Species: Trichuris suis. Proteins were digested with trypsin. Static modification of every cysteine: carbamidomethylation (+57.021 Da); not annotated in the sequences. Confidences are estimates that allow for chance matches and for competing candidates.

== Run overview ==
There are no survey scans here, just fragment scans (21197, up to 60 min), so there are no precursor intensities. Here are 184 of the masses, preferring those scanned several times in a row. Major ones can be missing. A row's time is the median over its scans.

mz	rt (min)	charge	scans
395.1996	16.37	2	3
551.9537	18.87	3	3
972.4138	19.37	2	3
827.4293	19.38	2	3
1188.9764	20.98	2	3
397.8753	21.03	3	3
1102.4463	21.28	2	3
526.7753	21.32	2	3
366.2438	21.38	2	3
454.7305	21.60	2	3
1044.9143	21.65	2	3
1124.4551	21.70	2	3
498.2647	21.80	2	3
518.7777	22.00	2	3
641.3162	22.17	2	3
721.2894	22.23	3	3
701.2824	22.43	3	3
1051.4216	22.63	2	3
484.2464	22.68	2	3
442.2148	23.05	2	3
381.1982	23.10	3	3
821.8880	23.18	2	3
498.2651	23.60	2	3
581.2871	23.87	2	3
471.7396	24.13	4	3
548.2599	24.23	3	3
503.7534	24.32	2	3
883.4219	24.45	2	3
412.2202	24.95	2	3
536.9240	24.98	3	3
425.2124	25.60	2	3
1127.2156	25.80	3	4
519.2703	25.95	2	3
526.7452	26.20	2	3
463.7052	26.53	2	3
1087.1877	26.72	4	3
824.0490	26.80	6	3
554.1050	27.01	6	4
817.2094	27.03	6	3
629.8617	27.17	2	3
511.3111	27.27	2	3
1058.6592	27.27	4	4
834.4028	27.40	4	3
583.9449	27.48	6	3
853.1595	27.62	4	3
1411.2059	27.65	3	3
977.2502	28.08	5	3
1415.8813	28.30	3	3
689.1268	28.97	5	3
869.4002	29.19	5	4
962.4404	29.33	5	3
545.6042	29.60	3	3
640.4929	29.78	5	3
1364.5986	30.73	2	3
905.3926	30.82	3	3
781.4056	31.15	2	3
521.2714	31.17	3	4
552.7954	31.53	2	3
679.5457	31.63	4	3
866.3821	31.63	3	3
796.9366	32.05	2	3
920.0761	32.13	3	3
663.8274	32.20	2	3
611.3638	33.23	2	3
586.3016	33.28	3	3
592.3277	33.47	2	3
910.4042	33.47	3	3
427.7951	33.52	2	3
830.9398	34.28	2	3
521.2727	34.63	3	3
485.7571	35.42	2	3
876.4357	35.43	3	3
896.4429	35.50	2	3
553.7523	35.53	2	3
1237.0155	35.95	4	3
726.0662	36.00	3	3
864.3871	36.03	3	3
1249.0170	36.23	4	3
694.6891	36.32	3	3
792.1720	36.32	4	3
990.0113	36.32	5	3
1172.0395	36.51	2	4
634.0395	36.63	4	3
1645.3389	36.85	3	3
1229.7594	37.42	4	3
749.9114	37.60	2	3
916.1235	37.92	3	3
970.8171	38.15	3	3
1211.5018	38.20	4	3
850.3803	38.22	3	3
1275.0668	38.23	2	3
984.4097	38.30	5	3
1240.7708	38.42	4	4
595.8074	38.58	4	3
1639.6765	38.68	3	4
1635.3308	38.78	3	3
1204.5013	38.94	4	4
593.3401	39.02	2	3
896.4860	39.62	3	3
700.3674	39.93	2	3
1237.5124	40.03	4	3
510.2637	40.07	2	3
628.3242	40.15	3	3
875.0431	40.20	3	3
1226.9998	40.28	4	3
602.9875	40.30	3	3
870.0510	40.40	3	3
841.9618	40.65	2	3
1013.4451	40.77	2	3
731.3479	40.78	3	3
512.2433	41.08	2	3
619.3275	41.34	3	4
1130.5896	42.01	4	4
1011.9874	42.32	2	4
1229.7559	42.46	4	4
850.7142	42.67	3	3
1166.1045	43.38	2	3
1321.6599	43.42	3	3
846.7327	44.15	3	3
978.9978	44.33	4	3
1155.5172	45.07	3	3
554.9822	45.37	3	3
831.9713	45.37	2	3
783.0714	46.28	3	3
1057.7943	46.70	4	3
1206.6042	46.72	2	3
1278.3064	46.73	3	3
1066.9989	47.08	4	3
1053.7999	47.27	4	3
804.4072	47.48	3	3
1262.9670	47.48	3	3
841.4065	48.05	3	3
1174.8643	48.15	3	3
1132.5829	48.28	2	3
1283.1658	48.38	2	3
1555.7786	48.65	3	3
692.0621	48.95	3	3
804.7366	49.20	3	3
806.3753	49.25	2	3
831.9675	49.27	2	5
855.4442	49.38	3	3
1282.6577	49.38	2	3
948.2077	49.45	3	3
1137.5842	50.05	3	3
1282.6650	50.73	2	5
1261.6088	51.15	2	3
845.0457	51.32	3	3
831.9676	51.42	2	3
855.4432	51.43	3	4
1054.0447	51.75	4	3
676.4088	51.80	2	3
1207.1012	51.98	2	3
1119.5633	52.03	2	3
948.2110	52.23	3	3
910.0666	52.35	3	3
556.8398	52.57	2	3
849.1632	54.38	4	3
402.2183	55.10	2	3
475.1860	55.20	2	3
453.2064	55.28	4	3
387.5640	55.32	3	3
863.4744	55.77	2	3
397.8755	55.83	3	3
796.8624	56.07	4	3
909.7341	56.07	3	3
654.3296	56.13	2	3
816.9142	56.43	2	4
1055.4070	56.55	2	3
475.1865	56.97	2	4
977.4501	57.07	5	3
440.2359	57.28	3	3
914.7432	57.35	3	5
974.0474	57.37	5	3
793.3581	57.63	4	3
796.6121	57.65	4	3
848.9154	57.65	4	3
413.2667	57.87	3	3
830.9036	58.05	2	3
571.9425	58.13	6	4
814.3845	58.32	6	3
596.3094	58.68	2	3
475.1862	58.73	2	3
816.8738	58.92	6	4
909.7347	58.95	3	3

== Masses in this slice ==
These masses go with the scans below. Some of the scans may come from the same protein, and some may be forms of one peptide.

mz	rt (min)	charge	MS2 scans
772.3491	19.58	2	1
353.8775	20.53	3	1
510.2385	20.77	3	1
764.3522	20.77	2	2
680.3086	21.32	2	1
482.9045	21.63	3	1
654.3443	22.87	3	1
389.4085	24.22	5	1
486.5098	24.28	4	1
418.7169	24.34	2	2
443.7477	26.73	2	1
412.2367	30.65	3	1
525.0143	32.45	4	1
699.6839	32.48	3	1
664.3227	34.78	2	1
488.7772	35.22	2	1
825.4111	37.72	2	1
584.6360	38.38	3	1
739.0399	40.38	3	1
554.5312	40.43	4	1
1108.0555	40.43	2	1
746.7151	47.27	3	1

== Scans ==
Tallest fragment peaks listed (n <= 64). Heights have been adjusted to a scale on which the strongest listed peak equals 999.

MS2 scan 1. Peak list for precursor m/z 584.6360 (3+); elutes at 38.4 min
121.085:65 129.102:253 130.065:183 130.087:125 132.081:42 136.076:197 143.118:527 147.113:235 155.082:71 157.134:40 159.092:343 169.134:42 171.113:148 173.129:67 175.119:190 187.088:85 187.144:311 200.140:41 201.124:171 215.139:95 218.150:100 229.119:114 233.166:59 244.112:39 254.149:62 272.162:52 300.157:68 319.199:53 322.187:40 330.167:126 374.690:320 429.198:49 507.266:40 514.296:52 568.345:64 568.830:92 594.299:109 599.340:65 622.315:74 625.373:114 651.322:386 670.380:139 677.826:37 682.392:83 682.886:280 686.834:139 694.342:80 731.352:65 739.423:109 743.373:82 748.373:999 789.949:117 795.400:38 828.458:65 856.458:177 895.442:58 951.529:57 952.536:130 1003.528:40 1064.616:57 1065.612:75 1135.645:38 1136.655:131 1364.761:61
Peptide matches: {"KLDLEAWFPGSNAFR as its M+1 isotope": 0.99}
What each peak is: {"y7": 748.373, "y6": 651.322, "W immonium": 159.092, "y7 2+": 374.690, "y1": 175.119, "b7": 856.458, "b6": 670.380, "y5": 594.299, "a7": 828.458, "y7-NH3": 731.352, "b5": 599.340, "y8": 895.442, "internal DLEA": 429.198, "b8": 1003.528, "y2": 322.187, "y4": 507.266}

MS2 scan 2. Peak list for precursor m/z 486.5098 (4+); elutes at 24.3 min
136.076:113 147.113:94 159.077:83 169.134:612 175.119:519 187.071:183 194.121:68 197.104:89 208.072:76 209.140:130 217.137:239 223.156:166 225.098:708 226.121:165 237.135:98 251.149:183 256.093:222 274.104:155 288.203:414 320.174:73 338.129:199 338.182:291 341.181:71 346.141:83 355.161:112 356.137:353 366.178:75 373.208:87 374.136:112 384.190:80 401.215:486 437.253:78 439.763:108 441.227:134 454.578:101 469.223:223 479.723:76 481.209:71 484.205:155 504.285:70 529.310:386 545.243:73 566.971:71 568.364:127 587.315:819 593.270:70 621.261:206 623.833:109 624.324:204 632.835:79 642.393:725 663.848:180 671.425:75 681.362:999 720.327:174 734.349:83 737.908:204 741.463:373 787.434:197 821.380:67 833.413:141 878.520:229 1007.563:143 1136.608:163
Peptide matches: {"LMSHLPQEEHVIKPER": 0.99}
What each peak is: {"y11 2+": 681.362, "y5": 642.393, "internal SH": 225.098, "y1": 175.119, "y3": 401.215, "y4": 529.310, "y6": 741.463, "internal MSH": 356.137, "internal SHL": 338.182, "a2": 217.137, "y7": 878.520, "b4": 469.223, "internal PQEEH": 621.261, "y12 2+": 737.908, "y10-NH3 2+": 624.324, "internal MSH-H2O": 338.129, "internal HL": 251.149, "internal PQEEHV": 720.327, "internal HL-CO": 223.156, "internal PQ": 226.121, "y9": 1136.608, "internal PQEE": 484.205, "y8": 1007.563, "a4": 441.227, "internal HV-CO": 209.140, "internal PQE": 355.161, "y10-H2O 2+": 623.833, "y7 2+": 439.763, "y11 3+": 454.578, "internal HV": 237.135, "internal SH-CO": 197.104, "y3-NH3": 384.190, "y10 2+": 632.835, "internal EHV": 366.178, "internal SHL-H2O": 320.174, "y14 3+": 566.971, "y8 2+": 504.285, "b10-NH3 2+": 593.270}

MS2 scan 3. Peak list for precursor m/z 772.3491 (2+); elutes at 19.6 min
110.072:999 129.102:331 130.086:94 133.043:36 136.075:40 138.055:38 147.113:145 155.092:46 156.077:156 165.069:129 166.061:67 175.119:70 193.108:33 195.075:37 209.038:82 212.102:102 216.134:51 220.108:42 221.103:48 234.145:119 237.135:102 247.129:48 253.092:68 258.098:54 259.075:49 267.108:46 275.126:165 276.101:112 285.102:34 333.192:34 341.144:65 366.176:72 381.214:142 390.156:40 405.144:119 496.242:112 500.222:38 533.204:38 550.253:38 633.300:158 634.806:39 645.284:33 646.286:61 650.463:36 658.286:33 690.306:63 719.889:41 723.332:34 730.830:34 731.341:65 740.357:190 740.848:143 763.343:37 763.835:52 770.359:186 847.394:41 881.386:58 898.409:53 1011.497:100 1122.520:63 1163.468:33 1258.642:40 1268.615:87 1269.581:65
Peptide matches: {"M(+15.99)QEQLQHHDFSK": 0.99}
What each peak is: {"H immonium": 110.072, "y1-H2O": 129.102, "parent-CH4SO 2+": 740.357, "y6": 770.359, "internal HH": 275.126, "y5": 633.300, "y1": 147.113, "y3": 381.214, "y2": 234.145, "b3": 405.144, "b2": 276.101, "y4": 496.242, "b2-CH4SO": 212.102, "y8": 1011.497, "y1-NH3": 130.086, "y10": 1268.615, "internal HD": 253.092, "b3-CH4SO": 341.144, "y9-NH3": 1122.520, "b5": 646.286, "y7-NH3": 881.386, "y7": 898.409, "parent-NH3 2+": 763.835, "y2-H2O": 216.134, "b2-NH3": 259.075, "internal HH-CO": 247.129, "internal HHD": 390.156, "y10 2+": 634.806, "b4": 533.204, "parent-H2O 2+": 763.343}

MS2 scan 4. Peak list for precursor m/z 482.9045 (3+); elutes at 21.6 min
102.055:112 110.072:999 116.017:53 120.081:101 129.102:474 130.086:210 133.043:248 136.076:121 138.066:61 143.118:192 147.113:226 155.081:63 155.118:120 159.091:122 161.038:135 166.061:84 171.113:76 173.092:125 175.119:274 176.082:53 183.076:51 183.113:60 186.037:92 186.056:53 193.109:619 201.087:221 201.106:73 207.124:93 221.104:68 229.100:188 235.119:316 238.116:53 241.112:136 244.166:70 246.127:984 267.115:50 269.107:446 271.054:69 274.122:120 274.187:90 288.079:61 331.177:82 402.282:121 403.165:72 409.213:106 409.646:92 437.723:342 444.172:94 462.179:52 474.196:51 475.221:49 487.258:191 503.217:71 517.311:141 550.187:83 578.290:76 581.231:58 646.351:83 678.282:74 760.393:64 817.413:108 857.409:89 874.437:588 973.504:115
Peptide matches: {"CIEAVGGNEDKVR": 0.99}
What each peak is: {"a2": 246.127, "y8": 874.437, "y8 2+": 437.723, "y1": 175.119, "a1": 133.043, "y9 2+": 487.258, "y4": 517.311, "y3": 402.282, "b2": 274.122, "y9": 973.504, "E immonium": 102.055, "y7": 817.413, "y7 2+": 409.213, "y2": 274.187, "y8-NH3": 857.409, "y5": 646.351, "y11-H2O 2+": 578.290, "b3": 403.165, "y6": 760.393, "b4": 474.196}

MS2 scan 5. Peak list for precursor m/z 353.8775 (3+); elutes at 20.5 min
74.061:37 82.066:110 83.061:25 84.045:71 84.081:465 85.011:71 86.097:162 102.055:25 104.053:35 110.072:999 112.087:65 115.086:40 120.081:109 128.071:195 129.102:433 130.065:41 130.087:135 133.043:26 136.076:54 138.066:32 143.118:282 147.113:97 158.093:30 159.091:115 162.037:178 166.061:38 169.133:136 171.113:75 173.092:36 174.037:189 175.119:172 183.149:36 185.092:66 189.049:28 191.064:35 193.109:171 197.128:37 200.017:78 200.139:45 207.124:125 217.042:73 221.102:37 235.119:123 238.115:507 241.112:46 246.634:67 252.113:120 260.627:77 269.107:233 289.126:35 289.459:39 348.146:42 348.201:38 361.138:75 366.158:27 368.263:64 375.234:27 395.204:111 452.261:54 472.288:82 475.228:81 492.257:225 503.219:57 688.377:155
Peptide matches: {"RQFRPLSR": 0.90}
What each peak is: {"y1": 175.119, "L/I immonium": 86.097, "F immonium": 120.081, "y4": 472.288, "Q-NH3 immonium": 84.045, "R-NH3 immonium": 112.087, "y7 2+": 452.261, "parent-NH3 3+": 348.201, "y1-NH3": 158.093, "y3": 375.234}

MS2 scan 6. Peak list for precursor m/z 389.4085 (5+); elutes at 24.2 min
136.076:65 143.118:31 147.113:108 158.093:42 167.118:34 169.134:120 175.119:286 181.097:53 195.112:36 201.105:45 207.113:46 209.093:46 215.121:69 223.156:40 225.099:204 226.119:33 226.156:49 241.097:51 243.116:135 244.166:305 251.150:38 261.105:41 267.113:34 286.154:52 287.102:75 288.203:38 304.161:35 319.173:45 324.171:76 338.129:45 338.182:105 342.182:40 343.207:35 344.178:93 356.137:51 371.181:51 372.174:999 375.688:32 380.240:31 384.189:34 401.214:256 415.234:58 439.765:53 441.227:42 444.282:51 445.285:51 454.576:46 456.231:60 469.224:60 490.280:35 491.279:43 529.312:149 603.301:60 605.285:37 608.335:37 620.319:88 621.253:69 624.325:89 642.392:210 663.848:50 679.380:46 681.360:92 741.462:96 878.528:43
Same neutral mass as scan 2, at another charge and at about the same time. Shared peaks include that scan's y3, y4, y5, y6, y7, y7 2+, y11 2+ and y11 3+.
Peptide matches: {"LMSHLPQEEHVIKPER": 0.99}
What each peak is: {"y1": 175.119, "y3": 401.214, "y5": 642.392, "y4": 529.312, "internal SHL": 338.182, "y6": 741.462, "y11 2+": 681.360, "y10-NH3 2+": 624.325, "b4": 469.224, "y7 2+": 439.765, "y2-H2O": 286.154, "internal MSH": 356.137, "y11 3+": 454.576, "internal MSH-H2O": 338.129, "y7": 878.528, "y1-NH3": 158.093, "a4": 441.227, "y2": 304.161, "y3-NH3": 384.189}

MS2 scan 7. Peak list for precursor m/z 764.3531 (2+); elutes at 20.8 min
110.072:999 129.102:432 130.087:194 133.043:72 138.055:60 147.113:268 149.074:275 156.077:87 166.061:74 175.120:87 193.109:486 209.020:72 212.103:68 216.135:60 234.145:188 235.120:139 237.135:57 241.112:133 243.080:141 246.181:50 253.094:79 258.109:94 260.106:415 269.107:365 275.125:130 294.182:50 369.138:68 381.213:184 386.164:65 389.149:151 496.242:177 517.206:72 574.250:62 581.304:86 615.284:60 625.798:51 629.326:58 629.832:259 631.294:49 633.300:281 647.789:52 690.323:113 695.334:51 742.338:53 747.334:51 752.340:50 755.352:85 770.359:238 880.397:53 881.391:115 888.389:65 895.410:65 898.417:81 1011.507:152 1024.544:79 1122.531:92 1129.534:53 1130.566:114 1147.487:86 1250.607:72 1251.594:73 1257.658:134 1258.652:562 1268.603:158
Against scan 3, the neutral mass is about 15.99 Da lighter. Recurring here: scan 3's y2, y3, y4, y5, y6, y7, y8 and y10. Moved by the same mass: that scan's b2 to 260.106, b3 to 389.149, b4 to 517.206.
Peptide matches: {"MQEQLQHHDFSK": 0.99}
What each peak is: {"H immonium": 110.072, "y1-H2O": 129.102, "b2": 260.106, "y5": 633.300, "y1": 147.113, "y6": 770.359, "y1-NH3": 130.087, "y2": 234.145, "y3": 381.213, "y4": 496.242, "y10": 1268.603, "y8": 1011.507, "b3": 389.149, "b2-NH3": 243.080, "internal HH": 275.125, "y7-NH3": 881.391, "y11-NH3 2+": 690.323, "internal QE": 258.109, "y9-NH3": 1122.531, "b9": 1147.487, "parent-H2O 2+": 755.352, "y7": 898.417, "internal HD": 253.094, "b4": 517.206, "b7": 895.410, "internal QEQ": 386.164, "b9 2+": 574.250, "y2-H2O": 216.135, "y5-H2O": 615.284, "b10 2+": 647.789, "y10-H2O 2+": 625.798}

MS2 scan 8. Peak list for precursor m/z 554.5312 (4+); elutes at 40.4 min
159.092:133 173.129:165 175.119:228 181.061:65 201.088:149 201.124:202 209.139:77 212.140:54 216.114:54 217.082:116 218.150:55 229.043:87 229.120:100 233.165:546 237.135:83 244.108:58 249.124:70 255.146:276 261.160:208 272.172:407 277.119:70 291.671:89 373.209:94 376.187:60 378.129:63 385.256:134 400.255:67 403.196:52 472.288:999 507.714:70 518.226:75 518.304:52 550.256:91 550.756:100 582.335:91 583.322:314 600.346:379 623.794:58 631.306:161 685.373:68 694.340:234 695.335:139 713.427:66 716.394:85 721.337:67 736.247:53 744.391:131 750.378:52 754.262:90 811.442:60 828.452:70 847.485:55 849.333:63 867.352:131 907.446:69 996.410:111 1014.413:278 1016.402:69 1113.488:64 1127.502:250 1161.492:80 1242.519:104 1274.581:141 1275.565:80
Peptide matches: {"LFEDEQHDLFIDLQSLPR": 0.99}
What each peak is: {"y4": 472.288, "a2": 233.165, "y2": 272.172, "y5": 600.346, "y5-NH3": 583.322, "b8": 1014.413, "y2-NH3": 255.146, "b9": 1127.502, "y1": 175.119, "b2": 261.160, "internal SL": 201.124, "internal SL-CO": 173.129, "b10": 1274.581, "y3": 385.256, "b8-H2O": 996.410, "internal DL": 229.120, "y5-H2O": 582.335, "y5-H2O 2+": 291.671, "y7": 828.452, "internal FE-CO": 249.124, "internal FE": 277.119, "b8 2+": 507.714, "y6": 713.427, "internal DLF": 376.187}

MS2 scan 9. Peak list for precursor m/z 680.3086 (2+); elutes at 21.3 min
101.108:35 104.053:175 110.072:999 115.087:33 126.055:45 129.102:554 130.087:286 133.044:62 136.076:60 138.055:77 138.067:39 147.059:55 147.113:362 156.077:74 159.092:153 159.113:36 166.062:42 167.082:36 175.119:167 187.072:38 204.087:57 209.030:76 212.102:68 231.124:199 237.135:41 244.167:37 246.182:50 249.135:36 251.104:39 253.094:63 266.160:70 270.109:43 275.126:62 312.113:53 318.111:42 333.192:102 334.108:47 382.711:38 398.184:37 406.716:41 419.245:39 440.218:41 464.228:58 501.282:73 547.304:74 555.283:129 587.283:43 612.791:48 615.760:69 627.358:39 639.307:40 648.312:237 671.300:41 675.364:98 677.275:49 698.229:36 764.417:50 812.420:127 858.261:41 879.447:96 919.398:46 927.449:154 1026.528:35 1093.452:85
Peptide matches: {"ADM(+15.99)VDHQQLMR": 0.99}
What each peak is: {"H immonium": 110.072, "parent-CH4SO 2+": 648.312, "M immonium": 104.053, "y1": 175.119, "y7": 927.449, "y9-CH4SO 2+": 555.283, "y6": 812.420, "y5": 675.364, "y4": 547.304, "y7 2+": 464.228, "b3": 334.108, "b3-CH4SO": 270.109, "y9 2+": 587.283, "parent-H2O 2+": 671.300, "y6 2+": 406.716, "y3": 419.245, "b2": 187.072, "y8": 1026.528}

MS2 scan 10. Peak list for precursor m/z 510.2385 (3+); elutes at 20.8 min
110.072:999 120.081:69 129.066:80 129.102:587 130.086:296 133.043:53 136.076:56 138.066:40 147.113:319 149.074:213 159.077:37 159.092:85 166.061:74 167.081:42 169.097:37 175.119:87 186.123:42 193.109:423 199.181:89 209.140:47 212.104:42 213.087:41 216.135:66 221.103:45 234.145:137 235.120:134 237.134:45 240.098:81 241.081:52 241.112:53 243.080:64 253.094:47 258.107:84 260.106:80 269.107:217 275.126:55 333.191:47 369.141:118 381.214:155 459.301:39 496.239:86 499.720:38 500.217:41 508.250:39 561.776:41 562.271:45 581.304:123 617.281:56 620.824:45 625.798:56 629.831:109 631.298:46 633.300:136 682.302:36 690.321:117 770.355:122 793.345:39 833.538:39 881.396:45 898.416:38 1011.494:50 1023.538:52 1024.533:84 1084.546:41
Peptide matches: {"MQEQLQHHDFSK as its M+1 isotope": 0.98}
What each peak is: {"H immonium": 110.072, "y1-H2O": 129.102, "y1": 147.113, "y1-NH3": 130.086, "y3": 381.214, "y2": 234.145, "y5": 633.300, "y6": 770.355, "y11-NH3 2+": 690.321, "y4": 496.239, "internal QE": 258.107, "internal QE-H2O": 240.098, "b2": 260.106, "F immonium": 120.081, "y2-H2O": 216.135, "b2-NH3": 243.080, "y10-H2O 2+": 625.798, "internal HH": 275.126, "y8": 1011.494, "internal HD": 253.094, "y7-NH3": 881.396, "y9-NH3 2+": 561.776, "y7": 898.416, "b11-H2O 2+": 682.302}

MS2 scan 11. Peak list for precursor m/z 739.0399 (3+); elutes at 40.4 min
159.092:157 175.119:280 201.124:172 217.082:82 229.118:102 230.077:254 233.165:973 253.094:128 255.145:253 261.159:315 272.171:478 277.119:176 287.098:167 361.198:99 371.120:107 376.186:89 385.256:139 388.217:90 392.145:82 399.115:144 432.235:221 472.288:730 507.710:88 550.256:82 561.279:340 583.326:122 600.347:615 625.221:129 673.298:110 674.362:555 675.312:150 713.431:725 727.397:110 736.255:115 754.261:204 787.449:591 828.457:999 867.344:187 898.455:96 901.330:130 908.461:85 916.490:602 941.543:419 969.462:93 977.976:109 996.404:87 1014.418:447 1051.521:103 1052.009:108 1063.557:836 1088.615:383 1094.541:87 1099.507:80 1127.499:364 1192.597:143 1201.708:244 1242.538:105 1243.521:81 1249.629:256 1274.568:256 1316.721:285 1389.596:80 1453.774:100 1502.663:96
The same neutral mass as scan 8, in a different charge state and at about the same time. Shared peaks include scan 8's b10, y1, y2, y3, y4, y5, y6 and y7.
Peptide matches: {"LFEDEQHDLFIDLQSLPR": 0.99}
What each peak is: {"y7": 828.457, "a2": 233.165, "y4": 472.288, "y6": 713.431, "y5": 600.347, "y2": 272.171, "b8": 1014.418, "y8": 941.543, "y9": 1088.615, "b9": 1127.499, "b2": 261.159, "y11": 1316.721, "y1": 175.119, "b10": 1274.568, "y2-NH3": 255.145, "y10": 1201.708, "internal FE": 277.119, "internal SL": 201.124, "y3": 385.256, "internal HD": 253.094, "y5-NH3": 583.326, "y12 2+": 727.397, "y16 2+": 977.976, "y17 2+": 1051.521, "internal DL": 229.118, "y12": 1453.774, "y16-NH3 2+": 969.462, "internal DLF": 376.186, "b8 2+": 507.710, "b8-H2O": 996.404, "internal FED": 392.145, "a9": 1099.507}

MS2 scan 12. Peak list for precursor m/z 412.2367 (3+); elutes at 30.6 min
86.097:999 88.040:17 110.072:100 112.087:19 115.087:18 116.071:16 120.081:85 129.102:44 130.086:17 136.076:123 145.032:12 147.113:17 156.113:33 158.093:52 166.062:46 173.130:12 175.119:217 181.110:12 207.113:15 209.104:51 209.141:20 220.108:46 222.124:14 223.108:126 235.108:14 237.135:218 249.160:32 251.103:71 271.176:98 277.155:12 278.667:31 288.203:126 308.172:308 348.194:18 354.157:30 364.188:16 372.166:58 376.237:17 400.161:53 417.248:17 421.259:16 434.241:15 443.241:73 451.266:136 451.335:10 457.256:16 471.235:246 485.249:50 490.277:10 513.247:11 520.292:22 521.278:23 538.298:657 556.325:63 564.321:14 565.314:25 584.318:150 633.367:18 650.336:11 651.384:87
Peptide matches: {"VHAYIISYLR": 0.99}
What each peak is: {"L/I immonium": 86.097, "y4": 538.298, "b3": 308.172, "b4": 471.235, "b2": 237.135, "y1": 175.119, "b5": 584.318, "y3": 451.266, "y2": 288.203, "internal SY-CO": 223.108, "Y immonium": 136.076, "H immonium": 110.072, "y2-NH3": 271.176, "y5": 651.384, "a4": 443.241, "internal SY": 251.103, "a5": 556.325, "internal HAY": 372.166, "y1-NH3": 158.093, "internal HA": 209.104, "internal HAYI": 485.249, "internal YI-CO": 249.160, "y4-H2O": 520.292, "a2": 209.141, "R-NH3 immonium": 112.087, "y5-H2O": 633.367, "internal AYI": 348.194, "internal ISY": 364.188, "internal AY-CO": 207.113, "y3-NH3": 434.241, "internal AY": 235.108, "internal YI": 277.155, "internal HA-CO": 181.110}

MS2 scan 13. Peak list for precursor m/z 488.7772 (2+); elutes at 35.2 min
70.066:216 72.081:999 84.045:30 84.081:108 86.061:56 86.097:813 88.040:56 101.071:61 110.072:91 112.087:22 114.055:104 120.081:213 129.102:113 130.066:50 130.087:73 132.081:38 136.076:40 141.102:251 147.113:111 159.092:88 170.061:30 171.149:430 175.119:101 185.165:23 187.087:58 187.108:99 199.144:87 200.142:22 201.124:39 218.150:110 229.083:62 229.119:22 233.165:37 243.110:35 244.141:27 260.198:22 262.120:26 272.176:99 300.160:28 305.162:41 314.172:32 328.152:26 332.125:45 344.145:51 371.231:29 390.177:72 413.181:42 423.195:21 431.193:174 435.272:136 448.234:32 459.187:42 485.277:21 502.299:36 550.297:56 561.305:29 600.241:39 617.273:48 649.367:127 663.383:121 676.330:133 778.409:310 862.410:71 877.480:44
Peptide matches: {"VVDLDLFR": 0.99}
What each peak is: {"V immonium": 72.081, "L/I immonium": 86.097, "a2": 171.149, "y6": 778.409, "F immonium": 120.081, "y3": 435.272, "y5": 663.383, "y1": 175.119, "b2": 199.144, "D immonium": 88.040, "y4": 550.297, "internal DLD": 344.145, "y7": 877.480, "y2-NH3": 305.162, "internal DL-CO": 201.124, "b3": 314.172, "internal DL": 229.119, "R-NH3 immonium": 112.087}

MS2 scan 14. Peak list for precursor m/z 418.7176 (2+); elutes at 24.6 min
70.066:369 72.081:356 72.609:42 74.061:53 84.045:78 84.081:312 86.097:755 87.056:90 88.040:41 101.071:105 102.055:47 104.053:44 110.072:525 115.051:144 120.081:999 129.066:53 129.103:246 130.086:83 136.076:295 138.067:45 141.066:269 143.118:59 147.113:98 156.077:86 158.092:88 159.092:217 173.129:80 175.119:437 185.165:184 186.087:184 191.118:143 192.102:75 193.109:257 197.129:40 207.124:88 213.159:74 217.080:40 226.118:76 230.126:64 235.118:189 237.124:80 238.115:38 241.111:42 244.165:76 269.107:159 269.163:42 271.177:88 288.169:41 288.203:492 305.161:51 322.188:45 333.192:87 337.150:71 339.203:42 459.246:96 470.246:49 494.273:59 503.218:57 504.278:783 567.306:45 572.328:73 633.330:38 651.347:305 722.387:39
Peptide matches: {"GGAFSEIR": 0.80, "something unlisted": 0.20}
What each peak is: {"F immonium": 120.081, "y4": 504.278, "L/I immonium": 86.097, "y2": 288.203, "y1": 175.119, "y5": 651.347, "b3": 186.087, "b2": 115.051, "internal GA-CO": 101.071, "a2": 87.056, "a3": 158.092, "y2-NH3": 271.177, "E-H2O immonium": 84.045, "internal GA": 129.066, "E immonium": 102.055, "internal SE": 217.080, "y6": 722.387, "y5-H2O": 633.330}

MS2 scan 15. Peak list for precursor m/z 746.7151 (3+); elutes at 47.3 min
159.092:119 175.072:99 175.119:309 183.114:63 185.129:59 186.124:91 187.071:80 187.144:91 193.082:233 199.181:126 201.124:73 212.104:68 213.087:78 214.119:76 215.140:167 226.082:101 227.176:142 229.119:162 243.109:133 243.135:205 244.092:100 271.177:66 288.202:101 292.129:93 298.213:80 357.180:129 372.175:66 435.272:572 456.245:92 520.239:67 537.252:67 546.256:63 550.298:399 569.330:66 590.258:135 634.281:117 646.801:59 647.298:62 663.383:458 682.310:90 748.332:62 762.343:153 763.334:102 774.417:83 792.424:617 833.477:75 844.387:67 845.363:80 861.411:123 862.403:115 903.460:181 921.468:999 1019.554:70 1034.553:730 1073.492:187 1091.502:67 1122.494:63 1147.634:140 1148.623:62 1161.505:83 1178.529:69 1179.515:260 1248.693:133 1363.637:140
Peptide matches: no peptide assigned
Part of the spectrum fits: IDYQNQVQTLLEEIDFIR (3+, m/z 746.38): y1 175.119, b2 229.119, y2 288.202, y3 435.272, b4 520.239, y4 550.298, b5 634.281, y5 663.383, b6 762.343, y6 792.424, b7 861.411, y7 921.468, y8 1034.553, y9 1147.634

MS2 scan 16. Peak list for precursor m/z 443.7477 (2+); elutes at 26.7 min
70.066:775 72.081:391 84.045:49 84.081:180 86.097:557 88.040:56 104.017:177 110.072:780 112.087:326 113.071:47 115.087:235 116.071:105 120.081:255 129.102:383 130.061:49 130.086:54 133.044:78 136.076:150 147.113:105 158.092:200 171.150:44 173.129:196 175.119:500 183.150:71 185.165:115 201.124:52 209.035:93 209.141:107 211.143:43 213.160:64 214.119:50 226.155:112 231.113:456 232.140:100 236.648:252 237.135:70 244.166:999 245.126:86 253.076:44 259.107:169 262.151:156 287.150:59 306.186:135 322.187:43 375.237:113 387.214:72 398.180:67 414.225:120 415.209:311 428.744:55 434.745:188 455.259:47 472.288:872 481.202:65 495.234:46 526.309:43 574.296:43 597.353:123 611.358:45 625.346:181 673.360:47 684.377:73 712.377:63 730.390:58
Compared with scan 5, this peptide measures about 173.13 Da lighter. Shared peaks include scan 5's y1, y3 and y4.
Peptide matches: {"(-17.03)-QFRPLSR": 0.99}
What each peak is: {"y4": 472.288, "P immonium": 70.066, "L/I immonium": 86.097, "y1": 175.119, "a2": 231.113, "R-NH3 immonium": 112.087, "b3": 415.209, "F immonium": 120.081, "y4 2+": 236.648, "y1-NH3": 158.092, "internal LS-CO": 173.129, "parent-H2O 2+": 434.745, "b5": 625.346, "b2": 259.107, "y2": 262.151, "y5-NH3 2+": 306.186, "a5": 597.353, "y3": 375.237, "y2-NH3": 245.126, "a3": 387.214, "internal PL-CO": 183.150, "b3-NH3": 398.180, "b6": 712.377, "internal LS": 201.124, "a1": 84.045, "y4-NH3": 455.259, "b4-NH3": 495.234, "y5-NH3": 611.358, "internal PL": 211.143}

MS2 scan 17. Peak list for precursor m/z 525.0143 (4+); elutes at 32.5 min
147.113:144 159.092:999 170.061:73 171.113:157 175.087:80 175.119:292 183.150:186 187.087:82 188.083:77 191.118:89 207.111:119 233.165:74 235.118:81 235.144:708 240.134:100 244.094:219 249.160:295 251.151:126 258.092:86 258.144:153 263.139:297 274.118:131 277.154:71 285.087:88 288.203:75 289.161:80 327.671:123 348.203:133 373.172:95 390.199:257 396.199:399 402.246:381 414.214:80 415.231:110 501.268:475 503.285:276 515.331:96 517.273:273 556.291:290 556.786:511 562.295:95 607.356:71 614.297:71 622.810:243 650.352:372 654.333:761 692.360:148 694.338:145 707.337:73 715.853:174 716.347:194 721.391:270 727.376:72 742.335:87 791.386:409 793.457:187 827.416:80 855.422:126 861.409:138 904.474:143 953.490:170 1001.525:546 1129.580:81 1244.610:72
Peptide matches: {"VYIGSFWDQPLHHDINR": 0.99}
What each peak is: {"W immonium": 159.092, "y5": 654.333, "a2": 235.144, "y8": 1001.525, "y9-NH3 2+": 556.786, "y8 2+": 501.268, "y6": 791.386, "y6 2+": 396.199, "y3": 402.246, "b2": 263.139, "internal YI-CO": 249.160, "y1": 175.119, "y9-H2O 2+": 556.291, "y4": 517.273, "y10 2+": 622.810, "internal DQ": 244.094, "y11 2+": 715.853, "internal IG": 171.113, "internal IGS": 258.144, "y7": 904.474, "y14 2+": 861.409, "internal PLH": 348.203, "internal LH": 251.151, "y5 2+": 327.671, "b4-H2O": 415.231, "internal IGS-H2O": 240.134, "y9": 1129.580, "y2": 289.161, "y11-NH3 2+": 707.337, "y10": 1244.610, "internal YI": 277.154, "y10-NH3 2+": 614.297}

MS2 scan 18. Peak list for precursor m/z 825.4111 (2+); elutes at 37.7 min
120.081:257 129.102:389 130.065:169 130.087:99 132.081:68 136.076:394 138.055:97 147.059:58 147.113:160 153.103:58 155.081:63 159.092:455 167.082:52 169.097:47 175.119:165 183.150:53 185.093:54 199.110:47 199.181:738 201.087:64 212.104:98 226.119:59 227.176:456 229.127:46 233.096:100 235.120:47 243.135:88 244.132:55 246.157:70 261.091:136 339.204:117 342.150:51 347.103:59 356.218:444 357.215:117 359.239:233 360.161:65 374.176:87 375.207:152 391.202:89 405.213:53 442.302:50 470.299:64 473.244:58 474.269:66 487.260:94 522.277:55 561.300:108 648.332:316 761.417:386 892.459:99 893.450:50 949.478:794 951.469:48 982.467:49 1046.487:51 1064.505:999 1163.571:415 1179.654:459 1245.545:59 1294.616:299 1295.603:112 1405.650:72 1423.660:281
Peptide matches: {"LIEMVDGMLSSDIAR": 0.90}
What each peak is: {"y10": 1064.505, "y9": 949.478, "a2": 199.181, "b2": 227.176, "b3": 356.218, "y11": 1163.571, "y7": 761.417, "y6": 648.332, "y12": 1294.616, "y13": 1423.660, "y3": 359.239, "y1": 175.119, "internal EM": 261.091, "y5": 561.300, "internal EM-CO": 233.096, "y8": 892.459, "b4": 487.260, "internal IE": 243.135, "internal IEM": 374.176, "y13-H2O": 1405.650, "y2": 246.157, "y4": 474.269, "internal EMV": 360.161, "internal IEMV": 473.244, "internal EMV-H2O": 342.150, "y10-H2O": 1046.487, "y2-NH3": 229.127}

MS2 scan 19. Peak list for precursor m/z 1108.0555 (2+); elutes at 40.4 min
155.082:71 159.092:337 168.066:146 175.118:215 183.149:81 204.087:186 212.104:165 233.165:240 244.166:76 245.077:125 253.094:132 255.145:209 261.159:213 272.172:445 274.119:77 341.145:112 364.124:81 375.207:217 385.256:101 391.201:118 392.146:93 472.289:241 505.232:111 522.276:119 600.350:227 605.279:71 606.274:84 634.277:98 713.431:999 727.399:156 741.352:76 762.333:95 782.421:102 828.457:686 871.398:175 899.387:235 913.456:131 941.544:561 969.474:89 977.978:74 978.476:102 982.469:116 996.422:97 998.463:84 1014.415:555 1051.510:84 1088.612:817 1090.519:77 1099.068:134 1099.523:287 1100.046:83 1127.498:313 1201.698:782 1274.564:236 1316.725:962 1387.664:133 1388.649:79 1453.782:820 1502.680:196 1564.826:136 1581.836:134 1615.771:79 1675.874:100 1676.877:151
Same neutral mass as scan 8, in a different charge state and at about the same time. Recurring here: scan 8's b10, y1, y2, y3, y4, y5, y6 and y7.
Peptide matches: {"LFEDEQHDLFIDLQSLPR": 0.99}
What each peak is: {"y6": 713.431, "y11": 1316.725, "y12": 1453.782, "y9": 1088.612, "y10": 1201.698, "y7": 828.457, "y8": 941.544, "b8": 1014.415, "y2": 272.172, "b9": 1127.498, "y4": 472.289, "a2": 233.165, "b10": 1274.564, "b7": 899.387, "y5": 600.350, "y1": 175.118, "b2": 261.159, "y2-NH3": 255.145, "b12": 1502.680, "a7": 871.398, "y12 2+": 727.399, "y13-NH3": 1564.826, "y13": 1581.836, "b11": 1387.664, "internal HD": 253.094, "y15 2+": 913.456, "internal ED": 245.077, "b4": 505.232, "y16 2+ isotope": 978.476, "y13-H2O 2+": 782.421, "y3": 385.256, "b5": 634.277, "b6": 762.333, "internal FED": 392.146, "y16-NH3 2+": 969.474, "y17 2+": 1051.510, "a5": 606.274, "b13": 1615.771, "y16 2+": 977.978}

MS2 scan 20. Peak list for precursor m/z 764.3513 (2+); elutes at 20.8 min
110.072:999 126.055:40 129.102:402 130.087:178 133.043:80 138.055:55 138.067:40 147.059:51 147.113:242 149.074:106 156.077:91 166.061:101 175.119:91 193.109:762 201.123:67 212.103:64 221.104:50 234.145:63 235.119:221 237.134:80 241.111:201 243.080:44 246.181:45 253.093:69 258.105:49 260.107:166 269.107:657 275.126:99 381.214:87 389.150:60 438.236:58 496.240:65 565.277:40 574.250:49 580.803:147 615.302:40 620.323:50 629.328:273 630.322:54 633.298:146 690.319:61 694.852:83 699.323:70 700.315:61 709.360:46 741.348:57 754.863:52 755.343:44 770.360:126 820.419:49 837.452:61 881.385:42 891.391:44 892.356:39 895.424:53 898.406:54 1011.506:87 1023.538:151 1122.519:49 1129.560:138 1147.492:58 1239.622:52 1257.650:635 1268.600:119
Same precursor as scan 7 and at about the same time. The peaks in common include that scan's y2, y3, y4, y5, y6, y7, y8 and y10.
Peptide matches: {"MQEQLQHHDFSK": 0.99}
What each peak is: {"H immonium": 110.072, "y1-H2O": 129.102, "y1": 147.113, "y1-NH3": 130.087, "b2": 260.107, "y5": 633.298, "y6": 770.360, "y10": 1268.600, "y8": 1011.506, "y3": 381.214, "y4": 496.240, "y2": 234.145, "y11-NH3 2+": 690.319, "b3": 389.150, "b9": 1147.492, "y7": 898.406, "b9 2+": 574.250, "y9-NH3": 1122.519, "parent-H2O 2+": 755.343, "b2-NH3": 243.080, "y7-NH3": 881.385}

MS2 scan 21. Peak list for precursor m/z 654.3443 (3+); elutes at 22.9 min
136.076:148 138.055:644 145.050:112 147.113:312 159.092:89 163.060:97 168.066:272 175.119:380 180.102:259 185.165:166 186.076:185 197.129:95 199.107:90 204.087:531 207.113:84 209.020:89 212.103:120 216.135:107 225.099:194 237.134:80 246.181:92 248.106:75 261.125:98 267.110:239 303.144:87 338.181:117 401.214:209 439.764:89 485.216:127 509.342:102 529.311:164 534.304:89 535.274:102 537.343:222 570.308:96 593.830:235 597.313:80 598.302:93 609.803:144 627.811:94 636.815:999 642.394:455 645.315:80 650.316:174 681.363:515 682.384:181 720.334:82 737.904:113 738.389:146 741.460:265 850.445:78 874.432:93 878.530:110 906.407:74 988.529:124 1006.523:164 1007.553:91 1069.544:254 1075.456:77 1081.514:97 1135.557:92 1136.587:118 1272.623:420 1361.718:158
Peptide matches: {"LM(+15.99)SHLPQEEHVIKPER as its M+2 isotope": 0.99}
What each peak is: {"y11 2+": 681.363, "y5": 642.394, "y1": 175.119, "y6": 741.460, "y3": 401.214, "b11-H2O 2+": 650.316, "y4": 529.311, "y11": 1361.718, "b4": 485.216, "internal SHL": 338.181, "y12 2+": 737.904, "b2": 261.125, "a5": 570.308, "b2-CH4SO": 197.129, "b5": 598.302, "y8": 1007.553, "y7 2+": 439.764, "b5-CH4SO": 534.304, "internal PQEEHV": 720.334}

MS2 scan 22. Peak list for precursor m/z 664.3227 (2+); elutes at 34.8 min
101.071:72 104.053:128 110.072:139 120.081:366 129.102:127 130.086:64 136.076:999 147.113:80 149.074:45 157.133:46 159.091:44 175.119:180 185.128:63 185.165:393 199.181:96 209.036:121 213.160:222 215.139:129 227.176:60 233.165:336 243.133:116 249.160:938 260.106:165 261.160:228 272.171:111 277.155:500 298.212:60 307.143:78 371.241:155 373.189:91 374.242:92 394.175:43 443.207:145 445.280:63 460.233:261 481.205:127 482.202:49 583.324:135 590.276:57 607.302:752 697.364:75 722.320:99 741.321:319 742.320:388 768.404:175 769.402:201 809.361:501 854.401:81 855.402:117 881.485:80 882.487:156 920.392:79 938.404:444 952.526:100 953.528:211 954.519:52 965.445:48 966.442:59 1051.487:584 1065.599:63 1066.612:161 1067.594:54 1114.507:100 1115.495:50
Peptide matches: {"YLLESDFPGMR": 0.99}
What each peak is: {"Y immonium": 136.076, "a2": 249.160, "y5": 607.302, "y9": 1051.487, "y7": 809.361, "b2": 277.155, "y8": 938.404, "F immonium": 120.081, "y4": 460.233, "y1": 175.119, "y4-NH3": 443.207, "internal LE-CO": 215.139, "M immonium": 104.053, "internal LE": 243.133, "internal LL-CO": 199.181, "y8-H2O": 920.392, "internal LL": 227.176, "y5-NH3": 590.276}

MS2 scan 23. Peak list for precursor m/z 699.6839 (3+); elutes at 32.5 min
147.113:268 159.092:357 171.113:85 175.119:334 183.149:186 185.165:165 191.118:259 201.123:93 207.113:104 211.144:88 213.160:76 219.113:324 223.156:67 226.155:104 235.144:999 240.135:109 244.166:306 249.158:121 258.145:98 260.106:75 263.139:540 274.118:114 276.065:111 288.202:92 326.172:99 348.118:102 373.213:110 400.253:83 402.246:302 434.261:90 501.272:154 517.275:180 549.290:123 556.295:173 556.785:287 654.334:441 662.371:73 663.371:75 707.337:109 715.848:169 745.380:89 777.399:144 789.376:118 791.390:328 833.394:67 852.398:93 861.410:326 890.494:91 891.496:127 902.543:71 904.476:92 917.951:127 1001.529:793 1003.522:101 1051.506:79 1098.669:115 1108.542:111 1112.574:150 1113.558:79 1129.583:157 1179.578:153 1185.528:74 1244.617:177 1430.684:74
The same neutral mass as scan 17, at another charge and at about the same time. Recurring here: scan 17's y6, y7, y8, y8 2+, y9, y10, y11 2+ and y14 2+.
Peptide matches: {"VYIGSFWDQPLHHDINR": 0.99}
What each peak is: {"a2": 235.144, "y8": 1001.529, "b2": 263.139, "y5": 654.334, "W immonium": 159.092, "y1": 175.119, "y6": 791.390, "y14 2+": 861.410, "y3": 402.246, "y9-NH3 2+": 556.785, "internal PL-CO": 183.149, "y4": 517.275, "y10": 1244.617, "y9-H2O 2+": 556.295, "y11 2+": 715.848, "y9": 1129.583, "y8 2+": 501.272, "y15 2+": 917.951, "y12 2+": 789.376, "internal IGS-H2O": 240.135, "y11-NH3 2+": 707.337, "internal IGS": 258.145, "y14-H2O 2+": 852.398, "y7": 904.476, "internal PL": 211.144, "internal IG": 171.113, "y11": 1430.684}

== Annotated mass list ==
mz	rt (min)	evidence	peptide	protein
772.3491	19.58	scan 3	M(+15.99)QEQLQHHDFSK	Dynamin family protein (A0A085LUW3)
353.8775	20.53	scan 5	RQFRPLSR	Dynamin family protein (A0A085LUW3)
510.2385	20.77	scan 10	MQEQLQHHDFSK as its M+1 isotope	Dynamin family protein (A0A085LUW3)
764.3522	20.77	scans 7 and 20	MQEQLQHHDFSK	Dynamin family protein (A0A085LUW3)
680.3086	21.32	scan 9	ADM(+15.99)VDHQQLMR	Dynamin family protein (A0A085LUW3)
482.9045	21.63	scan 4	CIEAVGGNEDKVR	Dynamin family protein (A0A085LUW3)
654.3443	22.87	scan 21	LM(+15.99)SHLPQEEHVIKPER as its M+2 isotope	Dynamin family protein (A0A085LUW3)
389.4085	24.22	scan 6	LMSHLPQEEHVIKPER	Dynamin family protein (A0A085LUW3)
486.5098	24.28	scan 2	LMSHLPQEEHVIKPER	Dynamin family protein (A0A085LUW3)
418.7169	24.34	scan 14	GGAFSEIR (uncertain)	Dynamin family protein (A0A085LUW3), if the peptide is right
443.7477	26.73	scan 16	(-17.03)-QFRPLSR	Dynamin family protein (A0A085LUW3)
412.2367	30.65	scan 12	VHAYIISYLR	Dynamin family protein (A0A085LUW3)
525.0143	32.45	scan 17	VYIGSFWDQPLHHDINR	Dynamin family protein (A0A085LUW3)
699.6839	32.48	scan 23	VYIGSFWDQPLHHDINR	Dynamin family protein (A0A085LUW3)
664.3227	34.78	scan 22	YLLESDFPGMR	Dynamin family protein (A0A085LUW3)
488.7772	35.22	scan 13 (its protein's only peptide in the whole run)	VVDLDLFR	serine--tRNA ligase (A0A085N199) (rests on one peptide)
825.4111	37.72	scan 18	LIEMVDGMLSSDIAR	Dynamin family protein (A0A085LUW3)
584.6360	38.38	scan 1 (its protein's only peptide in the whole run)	KLDLEAWFPGSNAFR as its M+1 isotope	serine--tRNA ligase (A0A085N199) (rests on one peptide)
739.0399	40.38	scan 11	LFEDEQHDLFIDLQSLPR	Dynamin family protein (A0A085LUW3)
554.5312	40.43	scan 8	LFEDEQHDLFIDLQSLPR	Dynamin family protein (A0A085LUW3)
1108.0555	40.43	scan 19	LFEDEQHDLFIDLQSLPR	Dynamin family protein (A0A085LUW3)
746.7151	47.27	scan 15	unknown	-

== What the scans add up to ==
- Scans 1 and 13: 2 peptides of serine--tRNA ligase (M513_13063, A0A085N199). These scans cover residues 2-9 and 387-401 of its 508 residues.
- Scans 2, 3, 4, 5, 6, 7, 8, 9, 10, 11, 12, 16, 17, 18, 19, 20, 21, 22 and 23: 11 peptides of Dynamin family protein (M513_10389, A0A085LUW3). These scans cover residues 77-87, 120-127, 203-215, 221-231, 252-268, 270-287, 306-315, 359-370 and 378-408 of its 540 residues. Scan 14 may belong here too.